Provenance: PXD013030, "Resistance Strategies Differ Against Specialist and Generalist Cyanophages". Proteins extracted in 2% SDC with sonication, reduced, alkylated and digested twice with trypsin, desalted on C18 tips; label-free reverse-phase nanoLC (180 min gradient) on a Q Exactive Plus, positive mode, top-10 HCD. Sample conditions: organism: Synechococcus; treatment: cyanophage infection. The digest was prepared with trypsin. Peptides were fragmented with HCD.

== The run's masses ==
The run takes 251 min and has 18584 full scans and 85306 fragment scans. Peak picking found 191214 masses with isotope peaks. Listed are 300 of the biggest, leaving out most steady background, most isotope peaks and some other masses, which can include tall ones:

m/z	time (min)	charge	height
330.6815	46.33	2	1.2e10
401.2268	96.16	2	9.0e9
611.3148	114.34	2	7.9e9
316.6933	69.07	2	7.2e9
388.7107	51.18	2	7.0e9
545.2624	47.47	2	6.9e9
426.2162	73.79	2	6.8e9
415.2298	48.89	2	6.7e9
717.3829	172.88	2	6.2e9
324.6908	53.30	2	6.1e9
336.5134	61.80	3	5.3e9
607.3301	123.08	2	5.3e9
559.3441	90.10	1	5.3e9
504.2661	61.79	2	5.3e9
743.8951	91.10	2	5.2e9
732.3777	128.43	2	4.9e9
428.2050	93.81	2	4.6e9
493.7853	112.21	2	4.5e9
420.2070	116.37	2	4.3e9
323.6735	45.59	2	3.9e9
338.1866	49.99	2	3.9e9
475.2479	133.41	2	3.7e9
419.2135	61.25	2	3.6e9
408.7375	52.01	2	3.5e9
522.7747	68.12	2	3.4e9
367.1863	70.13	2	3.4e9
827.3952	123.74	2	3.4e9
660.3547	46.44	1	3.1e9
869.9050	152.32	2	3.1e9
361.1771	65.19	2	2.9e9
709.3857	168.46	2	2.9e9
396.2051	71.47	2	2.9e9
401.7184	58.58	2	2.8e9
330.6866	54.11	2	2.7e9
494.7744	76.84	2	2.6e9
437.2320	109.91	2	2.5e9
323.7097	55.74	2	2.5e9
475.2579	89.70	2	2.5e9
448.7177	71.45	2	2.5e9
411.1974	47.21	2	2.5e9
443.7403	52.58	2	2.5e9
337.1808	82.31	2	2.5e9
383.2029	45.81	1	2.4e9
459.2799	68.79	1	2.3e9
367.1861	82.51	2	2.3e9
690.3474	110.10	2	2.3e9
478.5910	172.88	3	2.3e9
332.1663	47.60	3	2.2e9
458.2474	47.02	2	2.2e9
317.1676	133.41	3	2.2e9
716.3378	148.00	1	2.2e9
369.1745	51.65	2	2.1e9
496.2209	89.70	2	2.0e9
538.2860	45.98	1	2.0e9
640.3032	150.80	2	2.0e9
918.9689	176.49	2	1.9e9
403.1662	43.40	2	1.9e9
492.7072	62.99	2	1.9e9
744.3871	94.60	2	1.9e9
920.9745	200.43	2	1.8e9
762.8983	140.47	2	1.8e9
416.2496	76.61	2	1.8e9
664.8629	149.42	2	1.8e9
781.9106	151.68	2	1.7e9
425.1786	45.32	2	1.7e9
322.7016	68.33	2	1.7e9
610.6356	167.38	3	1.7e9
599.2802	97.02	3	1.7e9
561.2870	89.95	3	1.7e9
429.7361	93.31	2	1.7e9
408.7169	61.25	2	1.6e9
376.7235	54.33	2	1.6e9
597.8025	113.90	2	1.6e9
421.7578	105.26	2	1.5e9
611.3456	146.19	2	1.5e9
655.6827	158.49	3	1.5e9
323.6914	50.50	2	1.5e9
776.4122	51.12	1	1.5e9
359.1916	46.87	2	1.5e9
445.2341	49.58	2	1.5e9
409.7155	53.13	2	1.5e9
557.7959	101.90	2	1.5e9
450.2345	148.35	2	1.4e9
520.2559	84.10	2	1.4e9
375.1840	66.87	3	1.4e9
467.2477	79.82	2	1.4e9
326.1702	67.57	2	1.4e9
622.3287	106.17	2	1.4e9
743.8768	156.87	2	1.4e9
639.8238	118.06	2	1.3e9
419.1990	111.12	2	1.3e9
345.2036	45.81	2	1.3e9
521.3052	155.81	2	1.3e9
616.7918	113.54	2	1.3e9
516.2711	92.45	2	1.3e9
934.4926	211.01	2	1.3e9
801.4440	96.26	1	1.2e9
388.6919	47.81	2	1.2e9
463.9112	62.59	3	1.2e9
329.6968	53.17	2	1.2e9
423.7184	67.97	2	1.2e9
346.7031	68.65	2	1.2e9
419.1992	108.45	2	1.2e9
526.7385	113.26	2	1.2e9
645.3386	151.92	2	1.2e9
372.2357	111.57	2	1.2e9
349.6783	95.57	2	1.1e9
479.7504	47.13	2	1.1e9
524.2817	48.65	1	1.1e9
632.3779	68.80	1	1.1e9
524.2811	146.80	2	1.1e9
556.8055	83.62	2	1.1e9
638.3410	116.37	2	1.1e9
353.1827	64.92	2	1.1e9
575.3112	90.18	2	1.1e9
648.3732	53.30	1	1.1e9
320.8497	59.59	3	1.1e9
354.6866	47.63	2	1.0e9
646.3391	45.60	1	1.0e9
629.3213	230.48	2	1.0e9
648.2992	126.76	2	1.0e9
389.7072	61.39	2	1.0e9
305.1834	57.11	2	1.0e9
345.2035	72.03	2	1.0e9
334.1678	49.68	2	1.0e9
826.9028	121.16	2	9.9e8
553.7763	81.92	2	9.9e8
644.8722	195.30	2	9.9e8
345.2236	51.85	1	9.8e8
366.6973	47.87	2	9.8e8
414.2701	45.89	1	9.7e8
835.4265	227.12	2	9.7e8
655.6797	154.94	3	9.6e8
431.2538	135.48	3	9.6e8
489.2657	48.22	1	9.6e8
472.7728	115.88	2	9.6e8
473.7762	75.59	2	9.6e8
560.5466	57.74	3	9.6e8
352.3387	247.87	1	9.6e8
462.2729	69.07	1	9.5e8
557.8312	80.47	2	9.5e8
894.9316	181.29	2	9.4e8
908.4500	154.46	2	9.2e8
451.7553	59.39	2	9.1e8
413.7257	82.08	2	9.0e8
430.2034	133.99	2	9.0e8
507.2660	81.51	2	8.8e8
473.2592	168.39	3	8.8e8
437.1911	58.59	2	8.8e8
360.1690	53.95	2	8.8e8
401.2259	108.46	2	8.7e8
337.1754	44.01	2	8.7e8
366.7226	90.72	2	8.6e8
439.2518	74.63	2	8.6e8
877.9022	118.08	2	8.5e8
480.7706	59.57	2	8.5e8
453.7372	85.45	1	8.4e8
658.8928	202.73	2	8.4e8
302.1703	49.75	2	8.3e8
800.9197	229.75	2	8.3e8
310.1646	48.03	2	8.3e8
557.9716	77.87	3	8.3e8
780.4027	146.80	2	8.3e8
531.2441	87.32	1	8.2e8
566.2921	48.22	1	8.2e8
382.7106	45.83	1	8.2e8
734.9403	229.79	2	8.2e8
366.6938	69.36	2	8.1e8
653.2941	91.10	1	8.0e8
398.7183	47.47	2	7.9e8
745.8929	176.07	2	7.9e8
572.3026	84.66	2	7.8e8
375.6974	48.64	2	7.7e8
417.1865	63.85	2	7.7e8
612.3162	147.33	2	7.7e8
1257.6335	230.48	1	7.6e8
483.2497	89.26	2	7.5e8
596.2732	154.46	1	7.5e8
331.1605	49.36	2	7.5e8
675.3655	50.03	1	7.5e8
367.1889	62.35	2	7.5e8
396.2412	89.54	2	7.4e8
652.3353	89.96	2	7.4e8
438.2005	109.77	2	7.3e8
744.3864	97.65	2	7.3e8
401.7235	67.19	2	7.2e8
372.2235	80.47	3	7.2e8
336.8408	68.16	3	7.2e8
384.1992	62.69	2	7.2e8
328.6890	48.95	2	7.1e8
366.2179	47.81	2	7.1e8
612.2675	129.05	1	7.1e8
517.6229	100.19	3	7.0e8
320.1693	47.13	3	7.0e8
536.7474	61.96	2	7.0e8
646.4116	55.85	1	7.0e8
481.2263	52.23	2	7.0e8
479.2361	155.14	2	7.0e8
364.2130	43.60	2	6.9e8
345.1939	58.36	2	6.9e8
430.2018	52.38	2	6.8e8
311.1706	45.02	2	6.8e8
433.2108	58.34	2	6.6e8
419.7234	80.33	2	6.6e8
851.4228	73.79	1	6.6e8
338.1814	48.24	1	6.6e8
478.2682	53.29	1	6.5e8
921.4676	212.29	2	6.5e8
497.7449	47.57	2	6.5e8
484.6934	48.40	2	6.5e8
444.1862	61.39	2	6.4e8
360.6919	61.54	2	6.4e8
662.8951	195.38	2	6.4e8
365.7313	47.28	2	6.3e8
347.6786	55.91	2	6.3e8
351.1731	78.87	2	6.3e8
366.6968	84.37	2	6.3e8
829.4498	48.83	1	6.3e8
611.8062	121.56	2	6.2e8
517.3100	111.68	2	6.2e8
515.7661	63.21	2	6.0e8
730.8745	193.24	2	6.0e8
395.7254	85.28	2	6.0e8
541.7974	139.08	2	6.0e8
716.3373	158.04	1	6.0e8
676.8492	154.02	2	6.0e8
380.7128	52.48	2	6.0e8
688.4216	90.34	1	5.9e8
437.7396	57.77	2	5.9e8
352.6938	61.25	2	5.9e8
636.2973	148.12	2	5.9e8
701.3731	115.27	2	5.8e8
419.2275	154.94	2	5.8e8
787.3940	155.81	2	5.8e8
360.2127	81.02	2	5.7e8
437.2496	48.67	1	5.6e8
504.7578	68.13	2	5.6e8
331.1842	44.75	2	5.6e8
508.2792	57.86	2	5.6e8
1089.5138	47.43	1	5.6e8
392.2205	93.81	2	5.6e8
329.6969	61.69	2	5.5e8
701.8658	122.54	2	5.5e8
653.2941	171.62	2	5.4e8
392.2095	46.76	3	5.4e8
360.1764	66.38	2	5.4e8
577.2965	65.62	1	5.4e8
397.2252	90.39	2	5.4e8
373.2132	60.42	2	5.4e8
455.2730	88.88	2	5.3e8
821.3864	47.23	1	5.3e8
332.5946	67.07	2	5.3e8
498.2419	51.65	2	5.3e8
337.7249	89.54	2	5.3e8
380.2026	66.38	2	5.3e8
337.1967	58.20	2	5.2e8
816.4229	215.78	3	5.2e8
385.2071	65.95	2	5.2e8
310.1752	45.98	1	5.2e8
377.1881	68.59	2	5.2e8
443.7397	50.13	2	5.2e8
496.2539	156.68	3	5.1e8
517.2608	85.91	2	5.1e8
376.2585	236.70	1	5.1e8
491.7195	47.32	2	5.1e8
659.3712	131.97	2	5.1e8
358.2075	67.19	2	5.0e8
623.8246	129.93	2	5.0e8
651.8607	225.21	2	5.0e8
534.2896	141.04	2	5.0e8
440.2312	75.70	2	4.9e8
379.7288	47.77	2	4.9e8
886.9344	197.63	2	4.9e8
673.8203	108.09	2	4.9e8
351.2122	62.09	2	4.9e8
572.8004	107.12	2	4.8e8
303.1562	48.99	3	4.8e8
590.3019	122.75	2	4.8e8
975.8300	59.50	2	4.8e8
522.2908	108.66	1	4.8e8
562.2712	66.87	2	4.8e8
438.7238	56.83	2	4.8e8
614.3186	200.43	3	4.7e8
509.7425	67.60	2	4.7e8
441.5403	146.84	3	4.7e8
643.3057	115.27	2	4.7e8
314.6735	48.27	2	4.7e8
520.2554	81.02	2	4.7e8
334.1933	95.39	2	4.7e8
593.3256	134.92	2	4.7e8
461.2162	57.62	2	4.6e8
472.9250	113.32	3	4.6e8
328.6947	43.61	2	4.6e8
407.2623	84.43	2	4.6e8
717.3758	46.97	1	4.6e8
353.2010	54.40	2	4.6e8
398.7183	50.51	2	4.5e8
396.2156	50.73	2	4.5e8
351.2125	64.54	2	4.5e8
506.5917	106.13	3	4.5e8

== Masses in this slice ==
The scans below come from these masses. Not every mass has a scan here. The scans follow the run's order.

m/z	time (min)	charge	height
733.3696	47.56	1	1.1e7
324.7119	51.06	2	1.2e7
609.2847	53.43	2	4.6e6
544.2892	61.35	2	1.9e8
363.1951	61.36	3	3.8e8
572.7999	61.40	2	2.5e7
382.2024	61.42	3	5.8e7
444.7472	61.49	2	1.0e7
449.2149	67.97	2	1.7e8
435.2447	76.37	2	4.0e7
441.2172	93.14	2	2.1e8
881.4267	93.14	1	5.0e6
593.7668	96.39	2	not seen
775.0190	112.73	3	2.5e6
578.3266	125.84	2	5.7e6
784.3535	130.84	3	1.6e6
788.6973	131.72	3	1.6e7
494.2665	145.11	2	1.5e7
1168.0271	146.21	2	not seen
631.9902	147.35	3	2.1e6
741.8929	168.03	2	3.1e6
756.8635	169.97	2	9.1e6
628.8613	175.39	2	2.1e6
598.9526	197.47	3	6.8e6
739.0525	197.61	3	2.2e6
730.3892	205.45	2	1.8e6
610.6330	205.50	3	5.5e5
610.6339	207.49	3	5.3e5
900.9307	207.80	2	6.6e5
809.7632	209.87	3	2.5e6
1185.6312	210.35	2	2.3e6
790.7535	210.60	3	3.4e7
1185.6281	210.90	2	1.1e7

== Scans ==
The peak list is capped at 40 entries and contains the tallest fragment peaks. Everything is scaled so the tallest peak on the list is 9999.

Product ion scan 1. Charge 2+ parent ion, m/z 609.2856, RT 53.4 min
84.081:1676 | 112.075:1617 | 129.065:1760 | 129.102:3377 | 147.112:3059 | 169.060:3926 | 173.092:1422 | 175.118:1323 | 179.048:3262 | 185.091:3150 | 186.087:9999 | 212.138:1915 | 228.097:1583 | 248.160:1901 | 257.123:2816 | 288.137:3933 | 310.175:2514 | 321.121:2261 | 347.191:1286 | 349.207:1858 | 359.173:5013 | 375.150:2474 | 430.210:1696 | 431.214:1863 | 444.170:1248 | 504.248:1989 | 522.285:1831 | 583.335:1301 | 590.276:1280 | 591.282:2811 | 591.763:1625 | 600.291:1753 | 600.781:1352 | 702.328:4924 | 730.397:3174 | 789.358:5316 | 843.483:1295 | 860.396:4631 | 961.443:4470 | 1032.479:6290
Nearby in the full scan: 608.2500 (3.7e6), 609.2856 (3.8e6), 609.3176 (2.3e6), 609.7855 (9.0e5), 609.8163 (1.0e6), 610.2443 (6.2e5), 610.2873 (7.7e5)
Shortlist:
1. GQATASPEEAEK, very high
Peak assignments: 186.087 (b2), 1032.479 (y10), 789.358 (y7), 702.328 (y6), 860.396 (y8), 961.443 (y9), 169.060 (b2-NH3), 129.102 (y1-H2O), 185.091 (internal SP), 147.112 (y1), 257.123 (b3), 84.081 (imm(K-NH3)), 173.092 (internal AT), 347.191 (y3)

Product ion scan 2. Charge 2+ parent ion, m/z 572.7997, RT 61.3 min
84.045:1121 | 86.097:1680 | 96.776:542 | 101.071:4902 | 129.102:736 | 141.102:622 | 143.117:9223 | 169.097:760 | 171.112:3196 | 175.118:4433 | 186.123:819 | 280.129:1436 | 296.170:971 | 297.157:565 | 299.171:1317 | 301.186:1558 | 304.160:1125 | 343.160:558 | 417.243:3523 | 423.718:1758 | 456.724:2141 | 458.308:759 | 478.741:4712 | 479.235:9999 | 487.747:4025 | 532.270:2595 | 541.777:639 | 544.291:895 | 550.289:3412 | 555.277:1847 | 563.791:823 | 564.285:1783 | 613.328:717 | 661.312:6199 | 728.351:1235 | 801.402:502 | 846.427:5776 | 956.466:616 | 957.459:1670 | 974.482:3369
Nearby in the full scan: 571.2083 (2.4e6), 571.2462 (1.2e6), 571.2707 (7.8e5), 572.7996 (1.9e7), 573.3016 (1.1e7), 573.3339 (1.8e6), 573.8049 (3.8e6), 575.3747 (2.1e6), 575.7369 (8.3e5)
Shortlist:
1. GIQK(+57.02)EDIER, moderate
Peak assignments: 479.235 (y7-NH3++), 143.117 (a2), 661.312 (y5), 846.427 (y6), 101.071 (imm(Q)), 478.741 (y7-H2O++), 175.118 (y1), 487.747 (y7++), 417.243 (y3), 974.482 (y7), 171.112 (b2), 532.270 (y4), 564.285 (p-NH3++), 423.718 (y6++), 86.097 (imm(L/I)), 957.459 (y7-NH3), 299.171 (b3), 728.351 (b6), 304.160 (y2), 84.045 (imm(E-H2O)), 544.291 (y8++), 563.791 (p-H2O++), 613.328 (b5)

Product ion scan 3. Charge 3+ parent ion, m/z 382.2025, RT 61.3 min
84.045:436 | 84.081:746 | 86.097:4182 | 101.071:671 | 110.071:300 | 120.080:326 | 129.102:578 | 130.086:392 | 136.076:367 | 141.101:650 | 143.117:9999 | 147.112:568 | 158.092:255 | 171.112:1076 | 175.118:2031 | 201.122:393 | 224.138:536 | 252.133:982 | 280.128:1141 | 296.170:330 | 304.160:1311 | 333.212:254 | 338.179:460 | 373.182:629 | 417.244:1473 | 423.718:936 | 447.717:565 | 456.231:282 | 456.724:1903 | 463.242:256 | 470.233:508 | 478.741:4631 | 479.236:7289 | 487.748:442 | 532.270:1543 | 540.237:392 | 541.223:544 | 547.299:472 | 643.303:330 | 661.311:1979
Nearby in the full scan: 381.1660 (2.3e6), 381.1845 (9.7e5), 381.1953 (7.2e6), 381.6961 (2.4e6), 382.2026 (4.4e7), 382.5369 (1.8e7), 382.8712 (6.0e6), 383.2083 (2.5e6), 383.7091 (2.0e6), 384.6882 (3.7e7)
Shortlist:
1. GIQK(+57.02)EDIER, moderate
Peak assignments: 143.117 (a2), 479.236 (y7-NH3++), 478.741 (y7-H2O++), 86.097 (imm(L/I)), 175.118 (y1), 661.311 (y5), 532.270 (y4), 417.244 (y3), 304.160 (y2), 171.112 (b2), 423.718 (y6++), 101.071 (imm(Q)), 487.748 (y7++), 84.045 (imm(E-H2O)), 643.303 (y5-H2O), 158.092 (y1-NH3)

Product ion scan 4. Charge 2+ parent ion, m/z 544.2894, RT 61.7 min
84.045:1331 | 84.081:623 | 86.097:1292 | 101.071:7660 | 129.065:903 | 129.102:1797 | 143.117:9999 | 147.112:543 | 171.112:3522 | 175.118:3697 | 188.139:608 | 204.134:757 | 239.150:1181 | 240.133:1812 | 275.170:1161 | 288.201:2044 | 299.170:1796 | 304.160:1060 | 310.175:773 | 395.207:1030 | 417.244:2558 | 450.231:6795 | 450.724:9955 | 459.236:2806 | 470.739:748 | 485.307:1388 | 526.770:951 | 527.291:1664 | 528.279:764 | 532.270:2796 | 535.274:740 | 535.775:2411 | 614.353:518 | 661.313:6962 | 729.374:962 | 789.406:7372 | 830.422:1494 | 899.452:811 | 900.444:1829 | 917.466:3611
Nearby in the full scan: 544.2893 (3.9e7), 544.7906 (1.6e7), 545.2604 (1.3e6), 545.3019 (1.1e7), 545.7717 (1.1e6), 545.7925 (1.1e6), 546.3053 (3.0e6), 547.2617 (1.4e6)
Shortlist:
1. GIQKEDIER, very high
Peak assignments: 143.117 (a2), 450.724 (y7-NH3++), 101.071 (imm(Q)), 789.406 (y6), 661.313 (y5), 450.231 (y7-H2O++), 175.118 (y1), 917.466 (y7), 171.112 (b2), 459.236 (y7++), 532.270 (y4), 417.244 (y3), 535.775 (p-NH3++), 900.444 (y7-NH3), 299.170 (b3), 84.045 (imm(E-H2O)), 86.097 (imm(L/I)), 304.160 (y2), 395.207 (y6++), 899.452 (y7-H2O), 84.081 (imm(K-NH3))

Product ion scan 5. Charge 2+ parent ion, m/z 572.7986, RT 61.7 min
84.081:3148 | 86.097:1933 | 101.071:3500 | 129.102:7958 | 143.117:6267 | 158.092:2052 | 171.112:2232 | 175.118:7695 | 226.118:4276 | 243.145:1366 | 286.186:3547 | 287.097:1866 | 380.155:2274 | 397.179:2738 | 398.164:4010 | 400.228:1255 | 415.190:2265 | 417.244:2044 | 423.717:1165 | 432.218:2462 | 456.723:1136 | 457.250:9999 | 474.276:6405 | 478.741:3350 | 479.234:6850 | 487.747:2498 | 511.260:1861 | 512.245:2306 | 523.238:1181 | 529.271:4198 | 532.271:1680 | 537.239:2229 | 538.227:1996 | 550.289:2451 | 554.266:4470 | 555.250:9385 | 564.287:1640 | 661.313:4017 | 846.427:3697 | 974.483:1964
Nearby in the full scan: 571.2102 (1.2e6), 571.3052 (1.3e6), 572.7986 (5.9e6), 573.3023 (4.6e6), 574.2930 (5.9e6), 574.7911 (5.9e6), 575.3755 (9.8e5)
Against scan 4, this peptide measures about 57.02 Da heavier. The peaks in common include scan 4's b2, y1, y3, y4 and y5. Shifted by that mass, divided by the ion's charge: that scan's y6 to 846.427, y6++ to 423.717, y7 to 974.483, y7++ to 487.747.
Shortlist:
1. GIQK(+57.02)EDIER, moderate
Peak assignments: 175.118 (y1), 479.234 (y7-NH3++), 143.117 (a2), 661.313 (y5), 846.427 (y6), 101.071 (imm(Q)), 478.741 (y7-H2O++), 487.747 (y7++), 171.112 (b2), 158.092 (y1-NH3), 417.244 (y3), 974.483 (y7), 86.097 (imm(L/I)), 532.271 (y4), 564.287 (p-NH3++), 423.717 (y6++)

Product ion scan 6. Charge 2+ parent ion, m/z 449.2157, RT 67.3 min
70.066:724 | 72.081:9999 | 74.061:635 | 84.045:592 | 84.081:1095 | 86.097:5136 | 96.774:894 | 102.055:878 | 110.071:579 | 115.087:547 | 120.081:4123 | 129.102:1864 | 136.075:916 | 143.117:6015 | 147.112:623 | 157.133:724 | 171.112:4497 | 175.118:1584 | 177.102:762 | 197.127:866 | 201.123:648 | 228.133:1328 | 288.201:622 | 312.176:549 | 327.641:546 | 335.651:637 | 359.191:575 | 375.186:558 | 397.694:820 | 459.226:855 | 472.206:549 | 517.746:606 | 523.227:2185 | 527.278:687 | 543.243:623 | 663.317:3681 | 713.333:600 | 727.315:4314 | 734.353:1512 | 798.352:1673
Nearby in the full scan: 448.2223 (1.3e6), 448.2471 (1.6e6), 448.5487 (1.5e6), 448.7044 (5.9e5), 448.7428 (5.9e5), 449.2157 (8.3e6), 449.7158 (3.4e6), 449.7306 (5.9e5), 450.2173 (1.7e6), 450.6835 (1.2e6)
Shortlist:
1. VAGFSNM(+15.99)R, very high
Peak assignments: 72.081 (imm(V)), 143.117 (a2), 171.112 (b2), 727.315 (y6), 120.081 (imm(F)), 663.317 (y6-CH4SO), 523.227 (y4), 798.352 (y7), 175.118 (y1), 734.353 (y7-CH4SO), 228.133 (b3), 459.226 (y4-CH4SO), 335.651 (y5++)

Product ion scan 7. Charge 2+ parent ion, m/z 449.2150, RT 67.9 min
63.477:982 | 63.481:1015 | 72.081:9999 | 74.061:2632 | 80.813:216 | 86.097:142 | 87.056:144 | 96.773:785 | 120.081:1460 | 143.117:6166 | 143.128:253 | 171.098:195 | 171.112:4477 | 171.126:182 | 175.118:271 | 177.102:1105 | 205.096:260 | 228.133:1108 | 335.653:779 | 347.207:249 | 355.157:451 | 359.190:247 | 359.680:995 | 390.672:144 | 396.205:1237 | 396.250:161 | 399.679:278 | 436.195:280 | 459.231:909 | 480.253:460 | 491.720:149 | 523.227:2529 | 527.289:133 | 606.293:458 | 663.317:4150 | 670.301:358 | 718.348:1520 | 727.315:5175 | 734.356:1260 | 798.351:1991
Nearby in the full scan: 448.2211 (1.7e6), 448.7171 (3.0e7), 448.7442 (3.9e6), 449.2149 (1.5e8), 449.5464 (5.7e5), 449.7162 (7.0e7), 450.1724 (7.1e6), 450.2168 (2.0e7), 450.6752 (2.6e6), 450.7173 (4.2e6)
Same precursor as scan 6. Shared peaks include that scan's b2, b3, y1, y4, y5++, y6 and y7.
Shortlist:
1. VAGFSNM(+15.99)R, very high
Peak assignments: 72.081 (imm(V)), 143.117 (a2), 727.315 (y6), 171.112 (b2), 663.317 (y6-CH4SO), 523.227 (y4), 798.351 (y7), 120.081 (imm(F)), 734.356 (y7-CH4SO), 228.133 (b3), 177.102 (internal GF-CO), 459.231 (y4-CH4SO), 335.653 (y5++), 606.293 (y5-CH4SO), 355.157 (y6-H2O++), 670.301 (y5), 436.195 (y3), 399.679 (y7++), 175.118 (y1), 205.096 (internal GF), 390.672 (y7-H2O++), 87.056 (imm(N))

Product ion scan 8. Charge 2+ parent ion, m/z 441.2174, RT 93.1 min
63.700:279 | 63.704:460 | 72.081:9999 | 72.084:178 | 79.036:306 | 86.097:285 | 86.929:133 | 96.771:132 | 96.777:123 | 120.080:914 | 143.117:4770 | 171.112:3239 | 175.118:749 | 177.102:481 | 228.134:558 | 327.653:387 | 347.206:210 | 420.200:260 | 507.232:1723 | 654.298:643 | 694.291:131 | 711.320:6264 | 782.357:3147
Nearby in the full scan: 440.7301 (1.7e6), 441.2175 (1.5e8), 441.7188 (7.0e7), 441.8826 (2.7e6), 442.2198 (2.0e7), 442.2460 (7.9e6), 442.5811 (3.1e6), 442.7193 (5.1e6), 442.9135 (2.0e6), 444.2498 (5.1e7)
Relative to scan 7, this peptide measures about 16.00 Da lighter. Shared peaks include scan 7's b2, b3 and y1. Moved by the same mass, divided by the ion's charge: that scan's y3 to 420.200, y4 to 507.232, y5 to 654.298, y5++ to 327.653, y6 to 711.320.
Shortlist:
1. VAGFSNMR, very high
Peak assignments: 72.081 (imm(V)), 711.320 (y6), 143.117 (a2), 171.112 (b2), 782.357 (y7), 507.232 (y4), 120.080 (imm(F)), 175.118 (y1), 654.298 (y5), 228.134 (b3), 327.653 (y5++), 420.200 (y3), 694.291 (y6-NH3)

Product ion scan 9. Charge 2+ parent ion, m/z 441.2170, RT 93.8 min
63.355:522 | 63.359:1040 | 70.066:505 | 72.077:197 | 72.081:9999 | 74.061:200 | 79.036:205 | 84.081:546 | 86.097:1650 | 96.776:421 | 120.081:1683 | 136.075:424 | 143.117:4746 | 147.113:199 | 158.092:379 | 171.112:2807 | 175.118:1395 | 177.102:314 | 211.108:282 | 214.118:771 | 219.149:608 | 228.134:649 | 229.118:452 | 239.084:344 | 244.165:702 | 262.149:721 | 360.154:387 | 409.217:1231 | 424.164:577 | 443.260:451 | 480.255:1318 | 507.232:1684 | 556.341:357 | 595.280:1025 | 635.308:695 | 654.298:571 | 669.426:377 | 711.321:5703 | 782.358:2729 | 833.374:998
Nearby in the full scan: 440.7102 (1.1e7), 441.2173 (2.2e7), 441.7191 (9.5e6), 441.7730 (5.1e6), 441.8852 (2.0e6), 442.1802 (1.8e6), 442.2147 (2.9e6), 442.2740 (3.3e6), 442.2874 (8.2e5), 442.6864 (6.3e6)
The same precursor as scan 8. Shared peaks include scan 8's b2, b3, y1, y4, y5, y6 and y7.
Shortlist:
1. VAGFSNMR, very high
Peak assignments: 72.081 (imm(V)), 711.321 (y6), 143.117 (a2), 171.112 (b2), 782.358 (y7), 507.232 (y4), 120.081 (imm(F)), 175.118 (y1), 228.134 (b3), 654.298 (y5), 158.092 (y1-NH3)

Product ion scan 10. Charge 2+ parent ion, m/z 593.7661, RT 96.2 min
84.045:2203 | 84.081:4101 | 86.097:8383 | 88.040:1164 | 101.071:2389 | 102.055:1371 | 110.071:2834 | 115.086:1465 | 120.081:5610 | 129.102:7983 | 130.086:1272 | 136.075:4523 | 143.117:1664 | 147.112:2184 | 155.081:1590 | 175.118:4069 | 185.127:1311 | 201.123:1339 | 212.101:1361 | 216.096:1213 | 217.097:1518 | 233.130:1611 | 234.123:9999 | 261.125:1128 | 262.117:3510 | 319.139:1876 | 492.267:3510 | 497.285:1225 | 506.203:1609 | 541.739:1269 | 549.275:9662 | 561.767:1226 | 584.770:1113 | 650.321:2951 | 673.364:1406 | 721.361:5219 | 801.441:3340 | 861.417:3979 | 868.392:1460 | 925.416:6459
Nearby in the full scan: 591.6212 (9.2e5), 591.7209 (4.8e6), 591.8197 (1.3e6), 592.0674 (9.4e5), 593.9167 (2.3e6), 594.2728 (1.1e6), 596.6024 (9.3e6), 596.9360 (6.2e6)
Shortlist:
1. NFGM(+15.99)ATPGGYR, very high
Peak assignments: 234.123 (a2), 549.275 (y5), 925.416 (y9), 120.081 (imm(F)), 721.361 (y7), 136.075 (imm(Y)), 175.118 (y1), 861.417 (y9-CH4SO), 262.117 (b2), 650.321 (y6), 319.139 (b3), 155.081 (internal PG), 868.392 (y8), 212.101 (internal PGG), 561.767 (p-CH4SO++)

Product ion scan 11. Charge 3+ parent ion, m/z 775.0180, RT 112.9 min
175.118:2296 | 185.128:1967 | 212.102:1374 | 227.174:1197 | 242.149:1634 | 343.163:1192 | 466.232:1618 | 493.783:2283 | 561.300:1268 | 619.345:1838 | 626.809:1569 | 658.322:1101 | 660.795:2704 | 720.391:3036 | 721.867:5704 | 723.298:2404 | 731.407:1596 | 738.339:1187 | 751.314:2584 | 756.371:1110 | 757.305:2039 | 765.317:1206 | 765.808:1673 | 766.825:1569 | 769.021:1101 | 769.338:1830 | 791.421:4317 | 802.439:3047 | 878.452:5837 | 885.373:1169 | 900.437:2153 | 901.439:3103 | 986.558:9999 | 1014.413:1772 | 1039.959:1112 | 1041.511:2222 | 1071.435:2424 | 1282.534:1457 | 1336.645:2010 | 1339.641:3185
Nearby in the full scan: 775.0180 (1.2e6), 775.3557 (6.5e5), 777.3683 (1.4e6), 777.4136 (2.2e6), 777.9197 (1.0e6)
Shortlist:
1. FPYTTQM(+15.99)EGPNYSATSEGKAK, very high
Peak assignments: 878.452 (y9), 791.421 (y8), 720.391 (y7), 1071.435 (b9), 1041.511 (y10), 619.345 (y6), 769.338 (p-NH3+++), 1014.413 (b8), 626.809 (y12++), 1282.534 (b11), 738.339 (b6), 885.373 (b7), 1039.959 (y19++), 769.021 (p-H2O+++)

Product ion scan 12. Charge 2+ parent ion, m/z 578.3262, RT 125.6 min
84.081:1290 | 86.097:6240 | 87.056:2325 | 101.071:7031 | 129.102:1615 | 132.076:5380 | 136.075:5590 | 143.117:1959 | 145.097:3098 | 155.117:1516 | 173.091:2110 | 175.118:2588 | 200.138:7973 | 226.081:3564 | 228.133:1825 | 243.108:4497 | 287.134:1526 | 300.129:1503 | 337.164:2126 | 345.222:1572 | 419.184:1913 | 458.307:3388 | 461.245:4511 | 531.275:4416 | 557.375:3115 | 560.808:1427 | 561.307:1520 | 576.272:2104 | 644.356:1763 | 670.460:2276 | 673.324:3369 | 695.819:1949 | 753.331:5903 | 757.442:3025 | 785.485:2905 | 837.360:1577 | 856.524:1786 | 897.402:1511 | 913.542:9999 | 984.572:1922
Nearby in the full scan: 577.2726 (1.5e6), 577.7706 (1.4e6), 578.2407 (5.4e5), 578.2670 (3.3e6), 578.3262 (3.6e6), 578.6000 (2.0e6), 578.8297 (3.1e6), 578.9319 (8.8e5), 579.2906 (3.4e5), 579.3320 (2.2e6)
Shortlist: unknown

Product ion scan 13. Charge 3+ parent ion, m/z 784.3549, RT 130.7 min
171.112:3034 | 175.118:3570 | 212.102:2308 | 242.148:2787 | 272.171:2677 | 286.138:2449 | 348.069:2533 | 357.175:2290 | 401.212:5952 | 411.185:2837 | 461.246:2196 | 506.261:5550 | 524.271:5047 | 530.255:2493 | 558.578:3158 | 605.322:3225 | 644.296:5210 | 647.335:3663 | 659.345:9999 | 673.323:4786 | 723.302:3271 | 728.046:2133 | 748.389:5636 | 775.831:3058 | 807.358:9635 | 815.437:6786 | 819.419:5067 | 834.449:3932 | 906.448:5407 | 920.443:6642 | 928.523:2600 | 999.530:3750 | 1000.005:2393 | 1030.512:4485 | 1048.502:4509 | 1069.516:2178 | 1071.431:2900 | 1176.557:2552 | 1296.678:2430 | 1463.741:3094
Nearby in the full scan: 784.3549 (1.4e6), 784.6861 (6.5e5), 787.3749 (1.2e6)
Shortlist:
1. FPYTTQM(+15.99)EGPNYSATSEGK(+27.99)AK, very low
2. FPYTTQM(+15.99)EGPNYSATSEGKAK(+27.99), very low
Localization is not certain.
Peak assignments (first sequence): 807.358 (y15++), 401.212 (y8-H2O++), 748.389 (y7), 906.448 (y9), 819.419 (y8), 647.335 (y6), 1069.516 (y10)

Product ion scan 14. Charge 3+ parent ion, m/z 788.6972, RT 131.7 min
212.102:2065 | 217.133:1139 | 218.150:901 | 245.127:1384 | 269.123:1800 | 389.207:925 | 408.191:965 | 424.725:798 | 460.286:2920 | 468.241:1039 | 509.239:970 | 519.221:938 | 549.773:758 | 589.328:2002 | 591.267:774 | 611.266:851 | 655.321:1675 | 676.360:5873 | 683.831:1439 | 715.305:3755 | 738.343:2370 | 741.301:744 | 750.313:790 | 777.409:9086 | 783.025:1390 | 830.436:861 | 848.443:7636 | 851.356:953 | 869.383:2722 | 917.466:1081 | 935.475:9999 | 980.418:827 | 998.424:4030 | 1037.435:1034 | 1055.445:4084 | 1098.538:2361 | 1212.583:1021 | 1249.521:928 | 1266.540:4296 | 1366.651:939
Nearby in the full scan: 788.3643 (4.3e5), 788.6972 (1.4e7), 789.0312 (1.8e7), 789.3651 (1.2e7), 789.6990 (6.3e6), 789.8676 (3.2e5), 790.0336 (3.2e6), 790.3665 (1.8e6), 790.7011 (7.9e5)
Shortlist:
1. FPYTTQMEGPNYSATSEGK(+57.02)AK, moderate
Peak assignments: 935.475 (y9), 777.409 (y7), 848.443 (y8), 676.360 (y6), 1266.540 (b11), 1055.445 (b9), 998.424 (b8), 460.286 (y4), 869.383 (b7), 738.343 (b6), 1098.538 (y10), 212.102 (internal PN), 589.328 (y5), 269.123 (internal GPN), 655.321 (y12++), 683.831 (y13++), 783.025 (p-NH3+++), 245.127 (b2), 217.133 (a2), 917.466 (y9-H2O), 468.241 (y9++), 1037.435 (b9-H2O), 1212.583 (y11), 509.239 (b4), 408.191 (b3), 1366.651 (y13), 1249.521 (b11-NH3), 389.207 (y7++), 218.150 (y2), 830.436 (y8-H2O), 980.418 (b8-H2O), 424.725 (y8++), 549.773 (y10++)

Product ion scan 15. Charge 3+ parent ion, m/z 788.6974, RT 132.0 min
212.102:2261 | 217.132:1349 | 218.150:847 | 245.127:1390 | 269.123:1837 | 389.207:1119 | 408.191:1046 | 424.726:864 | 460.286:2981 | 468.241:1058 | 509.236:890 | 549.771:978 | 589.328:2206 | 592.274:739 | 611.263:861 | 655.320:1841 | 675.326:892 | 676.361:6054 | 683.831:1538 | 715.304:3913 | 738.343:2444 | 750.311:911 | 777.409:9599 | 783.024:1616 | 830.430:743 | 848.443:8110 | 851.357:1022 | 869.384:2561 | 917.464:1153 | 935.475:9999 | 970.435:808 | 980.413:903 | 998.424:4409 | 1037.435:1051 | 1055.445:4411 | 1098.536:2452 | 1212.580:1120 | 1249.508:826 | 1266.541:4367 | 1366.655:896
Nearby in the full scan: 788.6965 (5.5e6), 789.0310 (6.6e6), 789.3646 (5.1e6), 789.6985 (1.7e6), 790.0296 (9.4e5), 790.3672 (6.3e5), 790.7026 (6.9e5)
Shortlist:
1. FPYTTQMEGPNYSATSEGK(+57.02)AK, moderate
Peak assignments: 935.475 (y9), 777.409 (y7), 848.443 (y8), 676.361 (y6), 1055.445 (b9), 998.424 (b8), 1266.541 (b11), 460.286 (y4), 869.384 (b7), 1098.536 (y10), 738.343 (b6), 212.102 (internal PN), 589.328 (y5), 655.320 (y12++), 269.123 (internal GPN), 783.024 (p-NH3+++), 683.831 (y13++), 245.127 (b2), 217.132 (a2), 917.464 (y9-H2O), 1212.580 (y11), 389.207 (y7++), 468.241 (y9++), 1037.435 (b9-H2O), 408.191 (b3), 549.771 (y10++), 980.413 (b8-H2O), 1366.655 (y13), 509.236 (b4), 424.726 (y8++), 218.150 (y2), 1249.508 (b11-NH3), 970.435 (y18-NH3++), 830.430 (y8-H2O), 592.274 (b5-H2O)

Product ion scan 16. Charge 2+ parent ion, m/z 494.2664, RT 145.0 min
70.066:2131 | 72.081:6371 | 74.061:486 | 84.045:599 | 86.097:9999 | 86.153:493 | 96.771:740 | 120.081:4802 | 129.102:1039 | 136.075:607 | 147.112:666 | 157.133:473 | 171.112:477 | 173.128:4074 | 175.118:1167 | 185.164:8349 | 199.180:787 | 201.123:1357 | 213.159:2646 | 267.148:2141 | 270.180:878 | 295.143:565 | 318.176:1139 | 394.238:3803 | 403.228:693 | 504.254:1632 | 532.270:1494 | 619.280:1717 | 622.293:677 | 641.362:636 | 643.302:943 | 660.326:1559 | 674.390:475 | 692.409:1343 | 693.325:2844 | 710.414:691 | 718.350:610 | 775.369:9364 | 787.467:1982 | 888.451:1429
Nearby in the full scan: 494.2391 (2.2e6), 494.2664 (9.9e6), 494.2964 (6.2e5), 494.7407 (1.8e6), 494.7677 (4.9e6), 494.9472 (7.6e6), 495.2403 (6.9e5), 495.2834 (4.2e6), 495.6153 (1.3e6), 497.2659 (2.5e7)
Shortlist:
1. VLGVDWGGGK, very high
Peak assignments: 86.097 (imm(L/I)), 775.369 (y8), 185.164 (a2), 72.081 (imm(V)), 213.159 (b2), 619.280 (y6), 504.254 (y5), 888.451 (y9), 318.176 (y4), 129.102 (y1-H2O), 270.180 (b3), 147.112 (y1), 718.350 (y7), 171.112 (internal LG)

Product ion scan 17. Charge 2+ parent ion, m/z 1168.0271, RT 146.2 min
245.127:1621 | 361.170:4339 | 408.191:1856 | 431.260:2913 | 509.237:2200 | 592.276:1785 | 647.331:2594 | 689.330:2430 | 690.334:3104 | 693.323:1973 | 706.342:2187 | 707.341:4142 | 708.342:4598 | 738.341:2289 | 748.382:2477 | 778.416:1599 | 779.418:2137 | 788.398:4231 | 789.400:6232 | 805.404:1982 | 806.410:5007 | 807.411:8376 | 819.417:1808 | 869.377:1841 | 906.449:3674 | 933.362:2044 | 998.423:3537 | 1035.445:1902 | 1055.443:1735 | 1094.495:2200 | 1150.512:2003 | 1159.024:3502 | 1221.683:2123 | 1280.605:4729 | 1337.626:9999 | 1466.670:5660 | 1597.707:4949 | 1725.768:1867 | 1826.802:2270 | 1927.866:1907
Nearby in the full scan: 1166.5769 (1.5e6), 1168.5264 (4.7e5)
Shortlist:
1. FPYTTQMEGPNYSATSEGK(+27.99)AK, moderate
Peak assignments: 1337.626 (y13), 1466.670 (y14), 1597.707 (y15), 1280.605 (y12), 906.449 (y9), 998.423 (b8), 1159.024 (p-H2O++), 431.260 (y4), 647.331 (y6), 748.382 (y7), 738.341 (b6), 1826.802 (y17), 509.237 (b4), 1094.495 (y20++), 1927.866 (y18), 1725.768 (y16), 408.191 (b3), 869.377 (b7), 819.417 (y8), 592.276 (y11++), 1055.443 (b9), 245.127 (b2)

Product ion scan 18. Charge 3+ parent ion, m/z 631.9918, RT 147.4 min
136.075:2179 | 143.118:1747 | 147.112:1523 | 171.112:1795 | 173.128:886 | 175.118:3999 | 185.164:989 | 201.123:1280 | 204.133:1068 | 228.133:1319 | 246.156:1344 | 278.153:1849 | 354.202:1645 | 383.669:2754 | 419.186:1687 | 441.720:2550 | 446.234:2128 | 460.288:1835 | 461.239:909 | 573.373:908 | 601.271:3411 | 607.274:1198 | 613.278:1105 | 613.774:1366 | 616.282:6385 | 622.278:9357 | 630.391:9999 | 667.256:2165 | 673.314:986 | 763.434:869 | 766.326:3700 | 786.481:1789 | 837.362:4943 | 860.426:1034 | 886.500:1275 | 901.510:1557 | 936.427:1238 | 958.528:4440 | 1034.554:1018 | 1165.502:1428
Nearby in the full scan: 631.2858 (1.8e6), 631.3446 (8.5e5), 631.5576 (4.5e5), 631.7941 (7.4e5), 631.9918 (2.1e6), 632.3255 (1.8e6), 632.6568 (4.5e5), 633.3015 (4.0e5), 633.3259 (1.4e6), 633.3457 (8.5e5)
Shortlist:
1. HTNPC(+57.02)GVAVGDGVGIALTR, very high
Peak assignments: 630.391 (y6), 837.362 (b8), 958.528 (y10), 175.118 (y1), 766.326 (b7), 383.669 (b7++), 667.256 (b6), 460.288 (y4), 171.112 (internal VA), 786.481 (y8), 143.118 (internal VA-CO), 419.186 (b8++), 901.510 (y9), 1165.502 (b12), 228.133 (internal GVA), 936.427 (b9), 860.426 (b18++), 573.373 (y5)

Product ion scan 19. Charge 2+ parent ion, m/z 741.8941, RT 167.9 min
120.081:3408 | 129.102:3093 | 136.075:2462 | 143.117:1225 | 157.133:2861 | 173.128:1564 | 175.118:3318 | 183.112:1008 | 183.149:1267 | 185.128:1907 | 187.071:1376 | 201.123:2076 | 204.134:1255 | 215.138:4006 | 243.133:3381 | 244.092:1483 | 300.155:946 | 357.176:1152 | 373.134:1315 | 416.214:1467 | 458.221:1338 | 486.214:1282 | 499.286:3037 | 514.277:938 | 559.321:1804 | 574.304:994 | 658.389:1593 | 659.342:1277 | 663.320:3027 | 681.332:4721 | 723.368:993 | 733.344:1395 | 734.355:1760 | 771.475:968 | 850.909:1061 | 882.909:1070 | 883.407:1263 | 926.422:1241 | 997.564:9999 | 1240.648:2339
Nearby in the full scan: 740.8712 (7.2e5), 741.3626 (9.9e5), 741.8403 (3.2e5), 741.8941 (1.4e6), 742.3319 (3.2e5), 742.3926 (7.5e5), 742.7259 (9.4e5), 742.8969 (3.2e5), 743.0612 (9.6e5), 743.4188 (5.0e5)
Shortlist:
1. LEGGEPEIVAVVDR, very high
Peak assignments: 997.564 (y9), 215.138 (a2), 243.133 (b2), 175.118 (y1), 499.286 (y9++), 1240.648 (y12), 559.321 (y5), 658.389 (y6), 244.092 (internal EGG), 187.071 (internal EG), 458.221 (a5), 373.134 (internal EGGE), 486.214 (b5), 357.176 (b4), 771.475 (y7), 300.155 (b3)

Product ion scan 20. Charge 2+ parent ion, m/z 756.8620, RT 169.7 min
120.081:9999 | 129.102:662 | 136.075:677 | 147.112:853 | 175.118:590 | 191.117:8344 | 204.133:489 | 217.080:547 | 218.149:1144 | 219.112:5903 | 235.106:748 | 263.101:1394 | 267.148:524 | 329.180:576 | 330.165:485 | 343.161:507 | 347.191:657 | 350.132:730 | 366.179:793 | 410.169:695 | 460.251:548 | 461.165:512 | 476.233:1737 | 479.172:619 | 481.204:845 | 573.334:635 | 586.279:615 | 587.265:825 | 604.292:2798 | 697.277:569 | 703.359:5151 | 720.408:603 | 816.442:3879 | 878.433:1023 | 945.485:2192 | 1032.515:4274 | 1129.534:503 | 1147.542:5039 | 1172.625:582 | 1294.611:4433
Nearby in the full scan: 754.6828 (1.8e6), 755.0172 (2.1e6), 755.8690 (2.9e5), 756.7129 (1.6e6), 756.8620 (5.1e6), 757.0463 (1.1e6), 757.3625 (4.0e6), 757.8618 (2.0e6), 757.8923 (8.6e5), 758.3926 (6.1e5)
Shortlist: unidentified

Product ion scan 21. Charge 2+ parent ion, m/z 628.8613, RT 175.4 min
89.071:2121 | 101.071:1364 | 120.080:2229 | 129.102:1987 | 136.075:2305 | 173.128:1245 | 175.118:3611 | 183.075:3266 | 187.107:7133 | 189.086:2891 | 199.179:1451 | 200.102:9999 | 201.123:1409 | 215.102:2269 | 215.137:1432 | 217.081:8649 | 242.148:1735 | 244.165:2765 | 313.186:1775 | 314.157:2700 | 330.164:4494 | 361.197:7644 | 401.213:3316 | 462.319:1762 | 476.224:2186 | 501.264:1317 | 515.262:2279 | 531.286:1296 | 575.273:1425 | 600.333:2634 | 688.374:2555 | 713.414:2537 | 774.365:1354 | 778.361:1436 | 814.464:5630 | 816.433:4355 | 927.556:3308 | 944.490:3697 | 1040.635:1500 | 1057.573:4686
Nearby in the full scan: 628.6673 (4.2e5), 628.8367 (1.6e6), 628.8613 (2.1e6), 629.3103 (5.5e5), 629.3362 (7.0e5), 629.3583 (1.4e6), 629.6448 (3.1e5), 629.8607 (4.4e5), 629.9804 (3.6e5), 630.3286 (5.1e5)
Shortlist:
1. SEILTLVEGAPK, high
Peak assignments: 217.081 (b2), 814.464 (y8), 330.164 (b3), 189.086 (a2), 244.165 (y2), 600.333 (y6), 713.414 (y7), 129.102 (y1-H2O), 1040.635 (y10), 501.264 (y5)

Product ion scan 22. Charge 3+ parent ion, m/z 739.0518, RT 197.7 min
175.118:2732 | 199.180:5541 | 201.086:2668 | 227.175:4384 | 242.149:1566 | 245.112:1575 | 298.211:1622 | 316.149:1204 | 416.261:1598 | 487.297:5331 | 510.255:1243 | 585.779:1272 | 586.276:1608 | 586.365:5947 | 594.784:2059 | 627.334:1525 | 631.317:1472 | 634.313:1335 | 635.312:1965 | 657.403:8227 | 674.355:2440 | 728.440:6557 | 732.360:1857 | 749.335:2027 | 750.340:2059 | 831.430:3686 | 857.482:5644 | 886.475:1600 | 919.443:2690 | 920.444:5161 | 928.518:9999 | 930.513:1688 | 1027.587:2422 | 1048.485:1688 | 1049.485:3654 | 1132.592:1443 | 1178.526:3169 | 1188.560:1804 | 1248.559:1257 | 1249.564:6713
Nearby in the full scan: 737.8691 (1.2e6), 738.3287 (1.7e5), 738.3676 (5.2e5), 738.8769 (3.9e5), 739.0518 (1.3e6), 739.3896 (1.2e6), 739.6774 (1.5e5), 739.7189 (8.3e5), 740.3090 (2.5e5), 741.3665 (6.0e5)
Shortlist:
1. SDLQTQMK(+57.02)QAVAEAAVAQIR, low
2. SDLQTQM(+57.02)KQAVAEAAVAQIR, very low
Localization is not certain.
Peak assignments (first sequence): 928.518 (y9), 657.403 (y6), 728.440 (y7), 586.365 (y5), 857.482 (y8), 487.297 (y4), 175.118 (y1), 201.086 (internal AE), 1027.587 (y10), 594.784 (b10++), 635.312 (b11-H2O++), 1188.560 (b10), 586.276 (b10-NH3++), 886.475 (y16++), 416.261 (y3), 242.149 (internal LQ), 585.779 (b10-H2O++), 316.149 (b3)

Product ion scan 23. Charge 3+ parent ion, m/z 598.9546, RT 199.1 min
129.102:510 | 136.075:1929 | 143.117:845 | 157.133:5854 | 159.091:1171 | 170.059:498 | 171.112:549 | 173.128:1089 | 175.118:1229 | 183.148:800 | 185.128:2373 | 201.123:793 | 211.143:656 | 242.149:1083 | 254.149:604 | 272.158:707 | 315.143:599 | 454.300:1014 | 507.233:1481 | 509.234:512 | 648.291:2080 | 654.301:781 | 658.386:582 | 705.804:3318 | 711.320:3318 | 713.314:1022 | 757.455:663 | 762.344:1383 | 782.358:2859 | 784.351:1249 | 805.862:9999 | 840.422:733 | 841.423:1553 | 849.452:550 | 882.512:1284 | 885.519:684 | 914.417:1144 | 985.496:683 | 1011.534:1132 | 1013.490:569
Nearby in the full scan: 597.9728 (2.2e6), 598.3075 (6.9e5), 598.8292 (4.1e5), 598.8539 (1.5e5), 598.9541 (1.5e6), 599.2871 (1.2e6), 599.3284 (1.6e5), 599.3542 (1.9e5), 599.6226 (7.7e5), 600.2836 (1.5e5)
Compared with scan 8, this peptide measures about 913.42 Da heavier. The peaks in common include that scan's y1, y4, y5, y6 and y7.
Shortlist:
1. ALSIDAGTYVAGFSNMR, carrying a sodium ion in place of a proton (+21.982 Da) at an undetermined site, high
Peak assignments: 805.862 (y15++), 157.133 (a2), 705.804 (y13++), 711.320 (y6), 782.358 (y7), 185.128 (b2), 136.075 (imm(Y)), 507.233 (y4), 762.344 (y14++), 175.118 (y1), 914.417 (b9), 173.128 (internal LS-CO), 143.117 (internal VA-CO), 201.123 (internal LS), 654.301 (y5), 272.158 (b3), 985.496 (a10), 254.149 (b3-H2O), 1013.490 (b10), 171.112 (internal VA)

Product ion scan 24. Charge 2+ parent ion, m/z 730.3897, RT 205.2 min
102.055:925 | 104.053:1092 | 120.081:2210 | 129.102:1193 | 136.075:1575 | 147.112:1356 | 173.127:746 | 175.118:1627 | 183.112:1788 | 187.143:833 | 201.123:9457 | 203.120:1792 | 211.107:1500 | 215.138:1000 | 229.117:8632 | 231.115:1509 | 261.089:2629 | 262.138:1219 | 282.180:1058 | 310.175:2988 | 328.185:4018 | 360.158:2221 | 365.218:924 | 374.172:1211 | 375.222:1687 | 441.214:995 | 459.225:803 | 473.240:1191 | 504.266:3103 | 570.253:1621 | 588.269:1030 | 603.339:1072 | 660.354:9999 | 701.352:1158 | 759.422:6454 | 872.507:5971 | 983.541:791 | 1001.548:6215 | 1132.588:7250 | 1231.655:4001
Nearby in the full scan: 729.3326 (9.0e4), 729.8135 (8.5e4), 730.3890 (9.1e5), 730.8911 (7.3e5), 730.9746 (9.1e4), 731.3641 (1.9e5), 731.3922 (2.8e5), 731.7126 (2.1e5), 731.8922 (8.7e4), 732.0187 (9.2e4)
Shortlist:
1. DLVMELVGVELDK, very high
Peak assignments: 660.354 (y6), 201.123 (a2), 229.117 (b2), 1132.588 (y10), 759.422 (y7), 1001.548 (y9), 872.507 (y8), 328.185 (b3), 1231.655 (y11), 504.266 (y4), 310.175 (b3-H2O), 261.089 (internal ME), 360.158 (internal VME), 203.120 (internal VM-CO), 375.222 (y3), 570.253 (b5-H2O), 231.115 (internal VM), 211.107 (b2-H2O), 147.112 (y1), 262.138 (y2), 374.172 (internal MEL), 129.102 (y1-H2O), 473.240 (internal LVME), 701.352 (b6), 104.053 (imm(M)), 588.269 (b5), 441.214 (b4-H2O), 102.055 (imm(E)), 459.225 (b4), 983.541 (y9-H2O)

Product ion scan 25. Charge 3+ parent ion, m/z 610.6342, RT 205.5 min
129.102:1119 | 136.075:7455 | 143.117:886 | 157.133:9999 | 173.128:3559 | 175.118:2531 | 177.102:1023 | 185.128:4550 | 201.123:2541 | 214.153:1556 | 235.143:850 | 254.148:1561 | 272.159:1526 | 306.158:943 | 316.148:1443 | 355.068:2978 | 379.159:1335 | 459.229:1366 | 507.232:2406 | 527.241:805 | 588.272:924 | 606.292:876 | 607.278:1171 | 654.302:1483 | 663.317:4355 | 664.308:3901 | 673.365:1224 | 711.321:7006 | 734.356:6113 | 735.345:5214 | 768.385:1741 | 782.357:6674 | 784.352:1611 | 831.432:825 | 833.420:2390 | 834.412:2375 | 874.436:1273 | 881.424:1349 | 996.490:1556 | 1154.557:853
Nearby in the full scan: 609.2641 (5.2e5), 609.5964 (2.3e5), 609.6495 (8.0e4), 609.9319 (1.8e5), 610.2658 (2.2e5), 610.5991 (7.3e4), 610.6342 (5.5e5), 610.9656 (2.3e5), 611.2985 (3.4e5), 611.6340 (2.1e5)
Compared with scan 23, the neutral mass is about 35.04 Da heavier. Shared peaks include scan 23's b2, b3, y1, y4, y5, y6 and y7.
Shortlist:
1. ALSID(+57.02)AGTYVAGFSNMR, moderate
Peak assignments: 157.133 (a2), 136.075 (imm(Y)), 711.321 (y6), 782.357 (y7), 185.128 (b2), 173.128 (internal LS-CO), 201.123 (internal LS), 175.118 (y1), 507.232 (y4), 768.385 (b8-H2O), 254.148 (b3-H2O), 272.159 (b3), 654.302 (y5), 881.424 (y8), 306.158 (y2)

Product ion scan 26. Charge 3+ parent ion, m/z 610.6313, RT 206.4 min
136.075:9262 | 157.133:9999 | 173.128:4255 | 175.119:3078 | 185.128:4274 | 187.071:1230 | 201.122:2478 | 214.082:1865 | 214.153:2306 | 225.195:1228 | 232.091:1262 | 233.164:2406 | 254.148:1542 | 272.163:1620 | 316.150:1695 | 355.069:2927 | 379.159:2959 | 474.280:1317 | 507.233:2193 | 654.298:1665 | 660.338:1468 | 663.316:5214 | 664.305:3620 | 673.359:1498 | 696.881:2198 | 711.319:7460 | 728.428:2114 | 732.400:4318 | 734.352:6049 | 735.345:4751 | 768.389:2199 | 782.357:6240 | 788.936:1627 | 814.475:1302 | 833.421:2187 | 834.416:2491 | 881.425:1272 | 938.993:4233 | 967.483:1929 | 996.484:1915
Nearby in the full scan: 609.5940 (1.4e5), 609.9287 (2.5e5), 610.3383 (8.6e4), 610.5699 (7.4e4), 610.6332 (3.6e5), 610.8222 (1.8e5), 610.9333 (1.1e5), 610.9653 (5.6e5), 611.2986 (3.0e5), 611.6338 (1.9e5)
Shortlist: no reliable match

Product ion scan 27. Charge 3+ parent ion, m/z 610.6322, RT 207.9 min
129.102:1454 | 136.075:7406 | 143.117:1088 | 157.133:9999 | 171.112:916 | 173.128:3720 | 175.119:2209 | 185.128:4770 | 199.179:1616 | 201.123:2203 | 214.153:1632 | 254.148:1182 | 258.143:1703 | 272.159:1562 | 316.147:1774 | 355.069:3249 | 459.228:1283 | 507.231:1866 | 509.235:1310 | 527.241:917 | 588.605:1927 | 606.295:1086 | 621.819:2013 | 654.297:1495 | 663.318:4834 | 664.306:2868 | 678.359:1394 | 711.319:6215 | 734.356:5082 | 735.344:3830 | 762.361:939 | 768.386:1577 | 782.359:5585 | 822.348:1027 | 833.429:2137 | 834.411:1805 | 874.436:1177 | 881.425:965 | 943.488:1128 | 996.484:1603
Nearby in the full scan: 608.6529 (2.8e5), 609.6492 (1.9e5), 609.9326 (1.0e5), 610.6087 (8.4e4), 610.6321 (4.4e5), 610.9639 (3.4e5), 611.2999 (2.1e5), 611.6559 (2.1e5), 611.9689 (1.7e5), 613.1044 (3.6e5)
Shortlist: unassigned

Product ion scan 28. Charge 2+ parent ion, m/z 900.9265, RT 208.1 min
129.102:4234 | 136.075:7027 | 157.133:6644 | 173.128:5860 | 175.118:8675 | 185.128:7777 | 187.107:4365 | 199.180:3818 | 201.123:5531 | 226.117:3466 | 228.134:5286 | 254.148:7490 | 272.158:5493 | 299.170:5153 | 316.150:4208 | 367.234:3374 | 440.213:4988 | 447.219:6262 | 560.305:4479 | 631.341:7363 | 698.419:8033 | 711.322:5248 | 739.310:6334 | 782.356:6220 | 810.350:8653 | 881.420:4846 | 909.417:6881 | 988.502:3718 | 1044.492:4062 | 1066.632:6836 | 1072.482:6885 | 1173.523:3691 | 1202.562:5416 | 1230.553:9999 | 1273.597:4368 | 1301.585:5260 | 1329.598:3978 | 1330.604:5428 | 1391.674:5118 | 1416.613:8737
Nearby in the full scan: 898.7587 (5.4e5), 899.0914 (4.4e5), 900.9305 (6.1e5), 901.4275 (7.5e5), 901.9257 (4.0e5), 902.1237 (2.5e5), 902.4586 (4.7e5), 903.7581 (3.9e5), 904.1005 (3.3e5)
Against scan 23, this peptide measures about 6.00 Da heavier. Recurring here: scan 23's b2, b3 and y1.
Shortlist:
1. ALSIDAGTYVAGFS(+27.99)NMR, moderate
2. ALSIDAGT(+27.99)YVAGFSNMR, very low
Localization is not certain.
Peak assignments (first sequence): 1230.553 (y11), 1416.613 (y13), 175.118 (y1), 810.350 (y7), 185.128 (b2), 254.148 (b3-H2O), 136.075 (imm(Y)), 1072.482 (y9), 909.417 (y8), 157.133 (a2), 739.310 (y6), 173.128 (internal LS-CO), 201.123 (internal LS), 272.158 (b3), 228.134 (internal VAG), 1301.585 (y12), 316.150 (internal SID), 1173.523 (y10), 367.234 (b4-H2O)

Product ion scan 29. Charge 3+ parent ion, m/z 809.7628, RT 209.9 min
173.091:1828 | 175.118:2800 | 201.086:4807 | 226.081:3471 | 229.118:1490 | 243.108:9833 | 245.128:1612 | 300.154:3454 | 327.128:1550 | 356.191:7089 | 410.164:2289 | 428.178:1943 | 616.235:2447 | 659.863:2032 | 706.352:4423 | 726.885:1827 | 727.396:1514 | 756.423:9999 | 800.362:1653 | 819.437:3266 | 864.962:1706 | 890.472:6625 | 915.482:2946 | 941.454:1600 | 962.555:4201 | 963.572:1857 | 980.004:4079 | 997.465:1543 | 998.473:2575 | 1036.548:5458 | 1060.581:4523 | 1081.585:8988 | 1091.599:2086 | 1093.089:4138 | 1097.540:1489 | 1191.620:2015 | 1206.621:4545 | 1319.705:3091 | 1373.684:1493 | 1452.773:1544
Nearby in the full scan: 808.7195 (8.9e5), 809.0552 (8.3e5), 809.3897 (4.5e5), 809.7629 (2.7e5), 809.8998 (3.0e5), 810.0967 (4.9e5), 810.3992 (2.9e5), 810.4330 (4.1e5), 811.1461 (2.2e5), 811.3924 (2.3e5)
Shortlist:
1. NQLLETIYGEK(+57.02)PLDPEEIIR, very low
2. NQLLETIYGE(+57.02)KPLDPEEIIR, very low
Localization is not certain.
Peak assignments (first sequence): 756.423 (y6), 243.108 (b2), 1081.585 (y9), 356.191 (b3), 1036.548 (y17++), 1093.089 (y18++), 980.004 (y16++), 226.081 (b2-NH3), 915.482 (y15++), 175.118 (y1), 726.885 (y12++), 864.962 (y14++), 1452.773 (y12), 229.118 (internal LD)

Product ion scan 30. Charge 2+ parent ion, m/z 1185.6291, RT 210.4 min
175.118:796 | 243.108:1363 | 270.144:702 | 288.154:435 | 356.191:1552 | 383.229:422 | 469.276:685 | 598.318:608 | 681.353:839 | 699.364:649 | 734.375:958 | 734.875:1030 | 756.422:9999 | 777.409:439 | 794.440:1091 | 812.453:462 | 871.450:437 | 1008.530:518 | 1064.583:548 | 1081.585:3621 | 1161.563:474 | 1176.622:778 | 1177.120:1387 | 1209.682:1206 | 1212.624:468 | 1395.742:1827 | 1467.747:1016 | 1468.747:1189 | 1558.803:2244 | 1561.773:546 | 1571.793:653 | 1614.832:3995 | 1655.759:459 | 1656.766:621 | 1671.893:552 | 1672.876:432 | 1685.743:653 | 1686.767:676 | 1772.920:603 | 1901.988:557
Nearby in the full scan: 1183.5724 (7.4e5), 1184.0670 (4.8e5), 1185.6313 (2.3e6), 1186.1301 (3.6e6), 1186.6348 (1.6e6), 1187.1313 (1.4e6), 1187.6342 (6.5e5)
Shortlist:
1. NQLLETIYGEKPLDPEEIIR, very high
Peak assignments: 756.422 (y6), 1614.832 (b14), 1081.585 (y9), 1558.803 (y13), 1395.742 (y12), 356.191 (b3), 1177.120 (p-NH3++), 243.108 (b2), 1209.682 (y10), 794.440 (b7-H2O), 681.353 (b6-H2O), 175.118 (y1), 1176.622 (p-H2O++), 469.276 (b4), 699.364 (b6), 598.318 (b5), 1772.920 (y15), 1901.988 (y16), 1671.893 (y14), 1064.583 (y18++), 1161.563 (b10), 812.453 (b7), 871.450 (y7)

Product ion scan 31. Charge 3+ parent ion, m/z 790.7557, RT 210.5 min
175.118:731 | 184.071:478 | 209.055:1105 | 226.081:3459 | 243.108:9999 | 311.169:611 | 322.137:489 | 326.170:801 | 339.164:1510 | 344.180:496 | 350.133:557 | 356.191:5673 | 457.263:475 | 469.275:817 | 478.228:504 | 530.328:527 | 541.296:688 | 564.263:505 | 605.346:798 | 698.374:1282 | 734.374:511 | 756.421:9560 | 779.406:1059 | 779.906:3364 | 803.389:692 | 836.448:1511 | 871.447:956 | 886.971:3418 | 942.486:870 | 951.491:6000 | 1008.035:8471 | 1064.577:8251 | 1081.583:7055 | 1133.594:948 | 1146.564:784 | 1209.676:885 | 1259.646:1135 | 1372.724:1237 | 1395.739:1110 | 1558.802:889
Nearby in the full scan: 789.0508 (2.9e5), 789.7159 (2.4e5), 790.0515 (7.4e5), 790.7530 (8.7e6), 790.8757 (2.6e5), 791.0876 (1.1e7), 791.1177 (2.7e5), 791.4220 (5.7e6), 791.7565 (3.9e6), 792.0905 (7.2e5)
Same neutral mass as scan 30, at another charge and at about the same time. Shared peaks include scan 30's y1, y6, y7, y9, y10, y12, y13 and y18++.
Shortlist:
1. NQLLETIYGEKPLDPEEIIR, very high
Peak assignments: 243.108 (b2), 756.421 (y6), 1008.035 (y17++), 1064.577 (y18++), 1081.583 (y9), 951.491 (y16++), 356.191 (b3), 226.081 (b2-NH3), 886.971 (y15++), 779.906 (y13++), 836.448 (y14++), 339.164 (b3-NH3), 698.374 (y12++), 1395.739 (y12), 871.447 (y7), 1558.802 (y13), 1209.676 (y10), 942.486 (y16-H2O++), 469.275 (b4), 326.170 (internal PLD), 605.346 (y10++), 175.118 (y1), 541.296 (y9++), 350.133 (internal YGE), 530.328 (y4), 478.228 (internal YGEK), 344.180 (internal LET), 457.263 (internal LLET)

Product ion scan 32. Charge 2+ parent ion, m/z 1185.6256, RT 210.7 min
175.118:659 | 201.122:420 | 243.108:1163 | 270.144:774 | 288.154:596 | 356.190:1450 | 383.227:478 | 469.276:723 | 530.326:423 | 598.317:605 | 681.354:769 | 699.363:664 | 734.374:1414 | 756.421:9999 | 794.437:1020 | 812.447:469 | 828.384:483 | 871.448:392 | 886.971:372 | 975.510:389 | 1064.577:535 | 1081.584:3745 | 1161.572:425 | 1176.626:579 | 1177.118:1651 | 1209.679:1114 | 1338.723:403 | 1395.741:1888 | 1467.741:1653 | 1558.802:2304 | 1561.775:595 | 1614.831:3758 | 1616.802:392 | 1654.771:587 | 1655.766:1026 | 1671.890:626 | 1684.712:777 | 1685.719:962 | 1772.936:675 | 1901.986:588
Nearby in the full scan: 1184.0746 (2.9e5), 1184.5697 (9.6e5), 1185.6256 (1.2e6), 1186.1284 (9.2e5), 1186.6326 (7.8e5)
Same precursor as scan 30 and at about the same time. The peaks in common include scan 30's y9, y10, y12, y13, y14, y15, y16 and y18++.
Shortlist:
1. NQLLETIYGEKPLDPEEIIR, very high
Peak assignments: 756.421 (y6), 1614.831 (b14), 1081.584 (y9), 1558.802 (y13), 1395.741 (y12), 1177.118 (p-NH3++), 356.190 (b3), 243.108 (b2), 1209.679 (y10), 794.437 (b7-H2O), 681.354 (b6-H2O), 469.276 (b4), 1772.936 (y15), 699.363 (b6), 175.118 (y1), 1671.890 (y14), 598.317 (b5), 1901.986 (y16), 1176.626 (p-H2O++), 1064.577 (y18++), 812.447 (b7), 1161.572 (b10), 530.326 (y4), 1338.723 (y11), 871.448 (y7), 975.510 (b8), 886.971 (y15++)

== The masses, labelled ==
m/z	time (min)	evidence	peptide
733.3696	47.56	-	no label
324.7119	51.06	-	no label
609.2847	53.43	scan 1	GQATASPEEAEK
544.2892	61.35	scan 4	GIQKEDIER
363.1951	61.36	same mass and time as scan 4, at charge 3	GIQKEDIER
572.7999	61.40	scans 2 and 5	GIQK(+57.02)EDIER (uncertain)
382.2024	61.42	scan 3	GIQK(+57.02)EDIER (uncertain)
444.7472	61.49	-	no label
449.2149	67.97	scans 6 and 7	VAGFSNM(+15.99)R
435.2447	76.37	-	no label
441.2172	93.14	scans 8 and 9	VAGFSNMR
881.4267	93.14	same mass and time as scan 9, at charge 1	VAGFSNMR
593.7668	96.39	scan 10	NFGM(+15.99)ATPGGYR
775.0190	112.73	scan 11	FPYTTQM(+15.99)EGPNYSATSEGKAK
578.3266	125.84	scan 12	no label
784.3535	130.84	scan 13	FPYTTQM(+15.99)EGPNYSATSEGK(+27.99)AK (only a guess)
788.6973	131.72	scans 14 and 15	FPYTTQMEGPNYSATSEGK(+57.02)AK (uncertain)
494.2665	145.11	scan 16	VLGVDWGGGK
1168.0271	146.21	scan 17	FPYTTQMEGPNYSATSEGK(+27.99)AK (uncertain)
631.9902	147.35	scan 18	HTNPC(+57.02)GVAVGDGVGIALTR
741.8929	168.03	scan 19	LEGGEPEIVAVVDR
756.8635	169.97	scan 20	no label
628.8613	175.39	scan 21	SEILTLVEGAPK
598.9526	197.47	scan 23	ALSIDAGTYVAGFSNMR and a sodium ion in place of a proton (+21.982 Da), position not fixed by the fragments
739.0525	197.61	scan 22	SDLQTQMK(+57.02)QAVAEAAVAQIR (uncertain)
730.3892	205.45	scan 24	DLVMELVGVELDK
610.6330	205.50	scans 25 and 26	ALSID(+57.02)AGTYVAGFSNMR (uncertain)
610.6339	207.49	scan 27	no label
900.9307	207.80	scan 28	ALSIDAGTYVAGFS(+27.99)NMR (uncertain)
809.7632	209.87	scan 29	NQLLETIYGEK(+57.02)PLDPEEIIR (only a guess)
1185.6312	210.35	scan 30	NQLLETIYGEKPLDPEEIIR
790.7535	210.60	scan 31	NQLLETIYGEKPLDPEEIIR
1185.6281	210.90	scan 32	NQLLETIYGEKPLDPEEIIR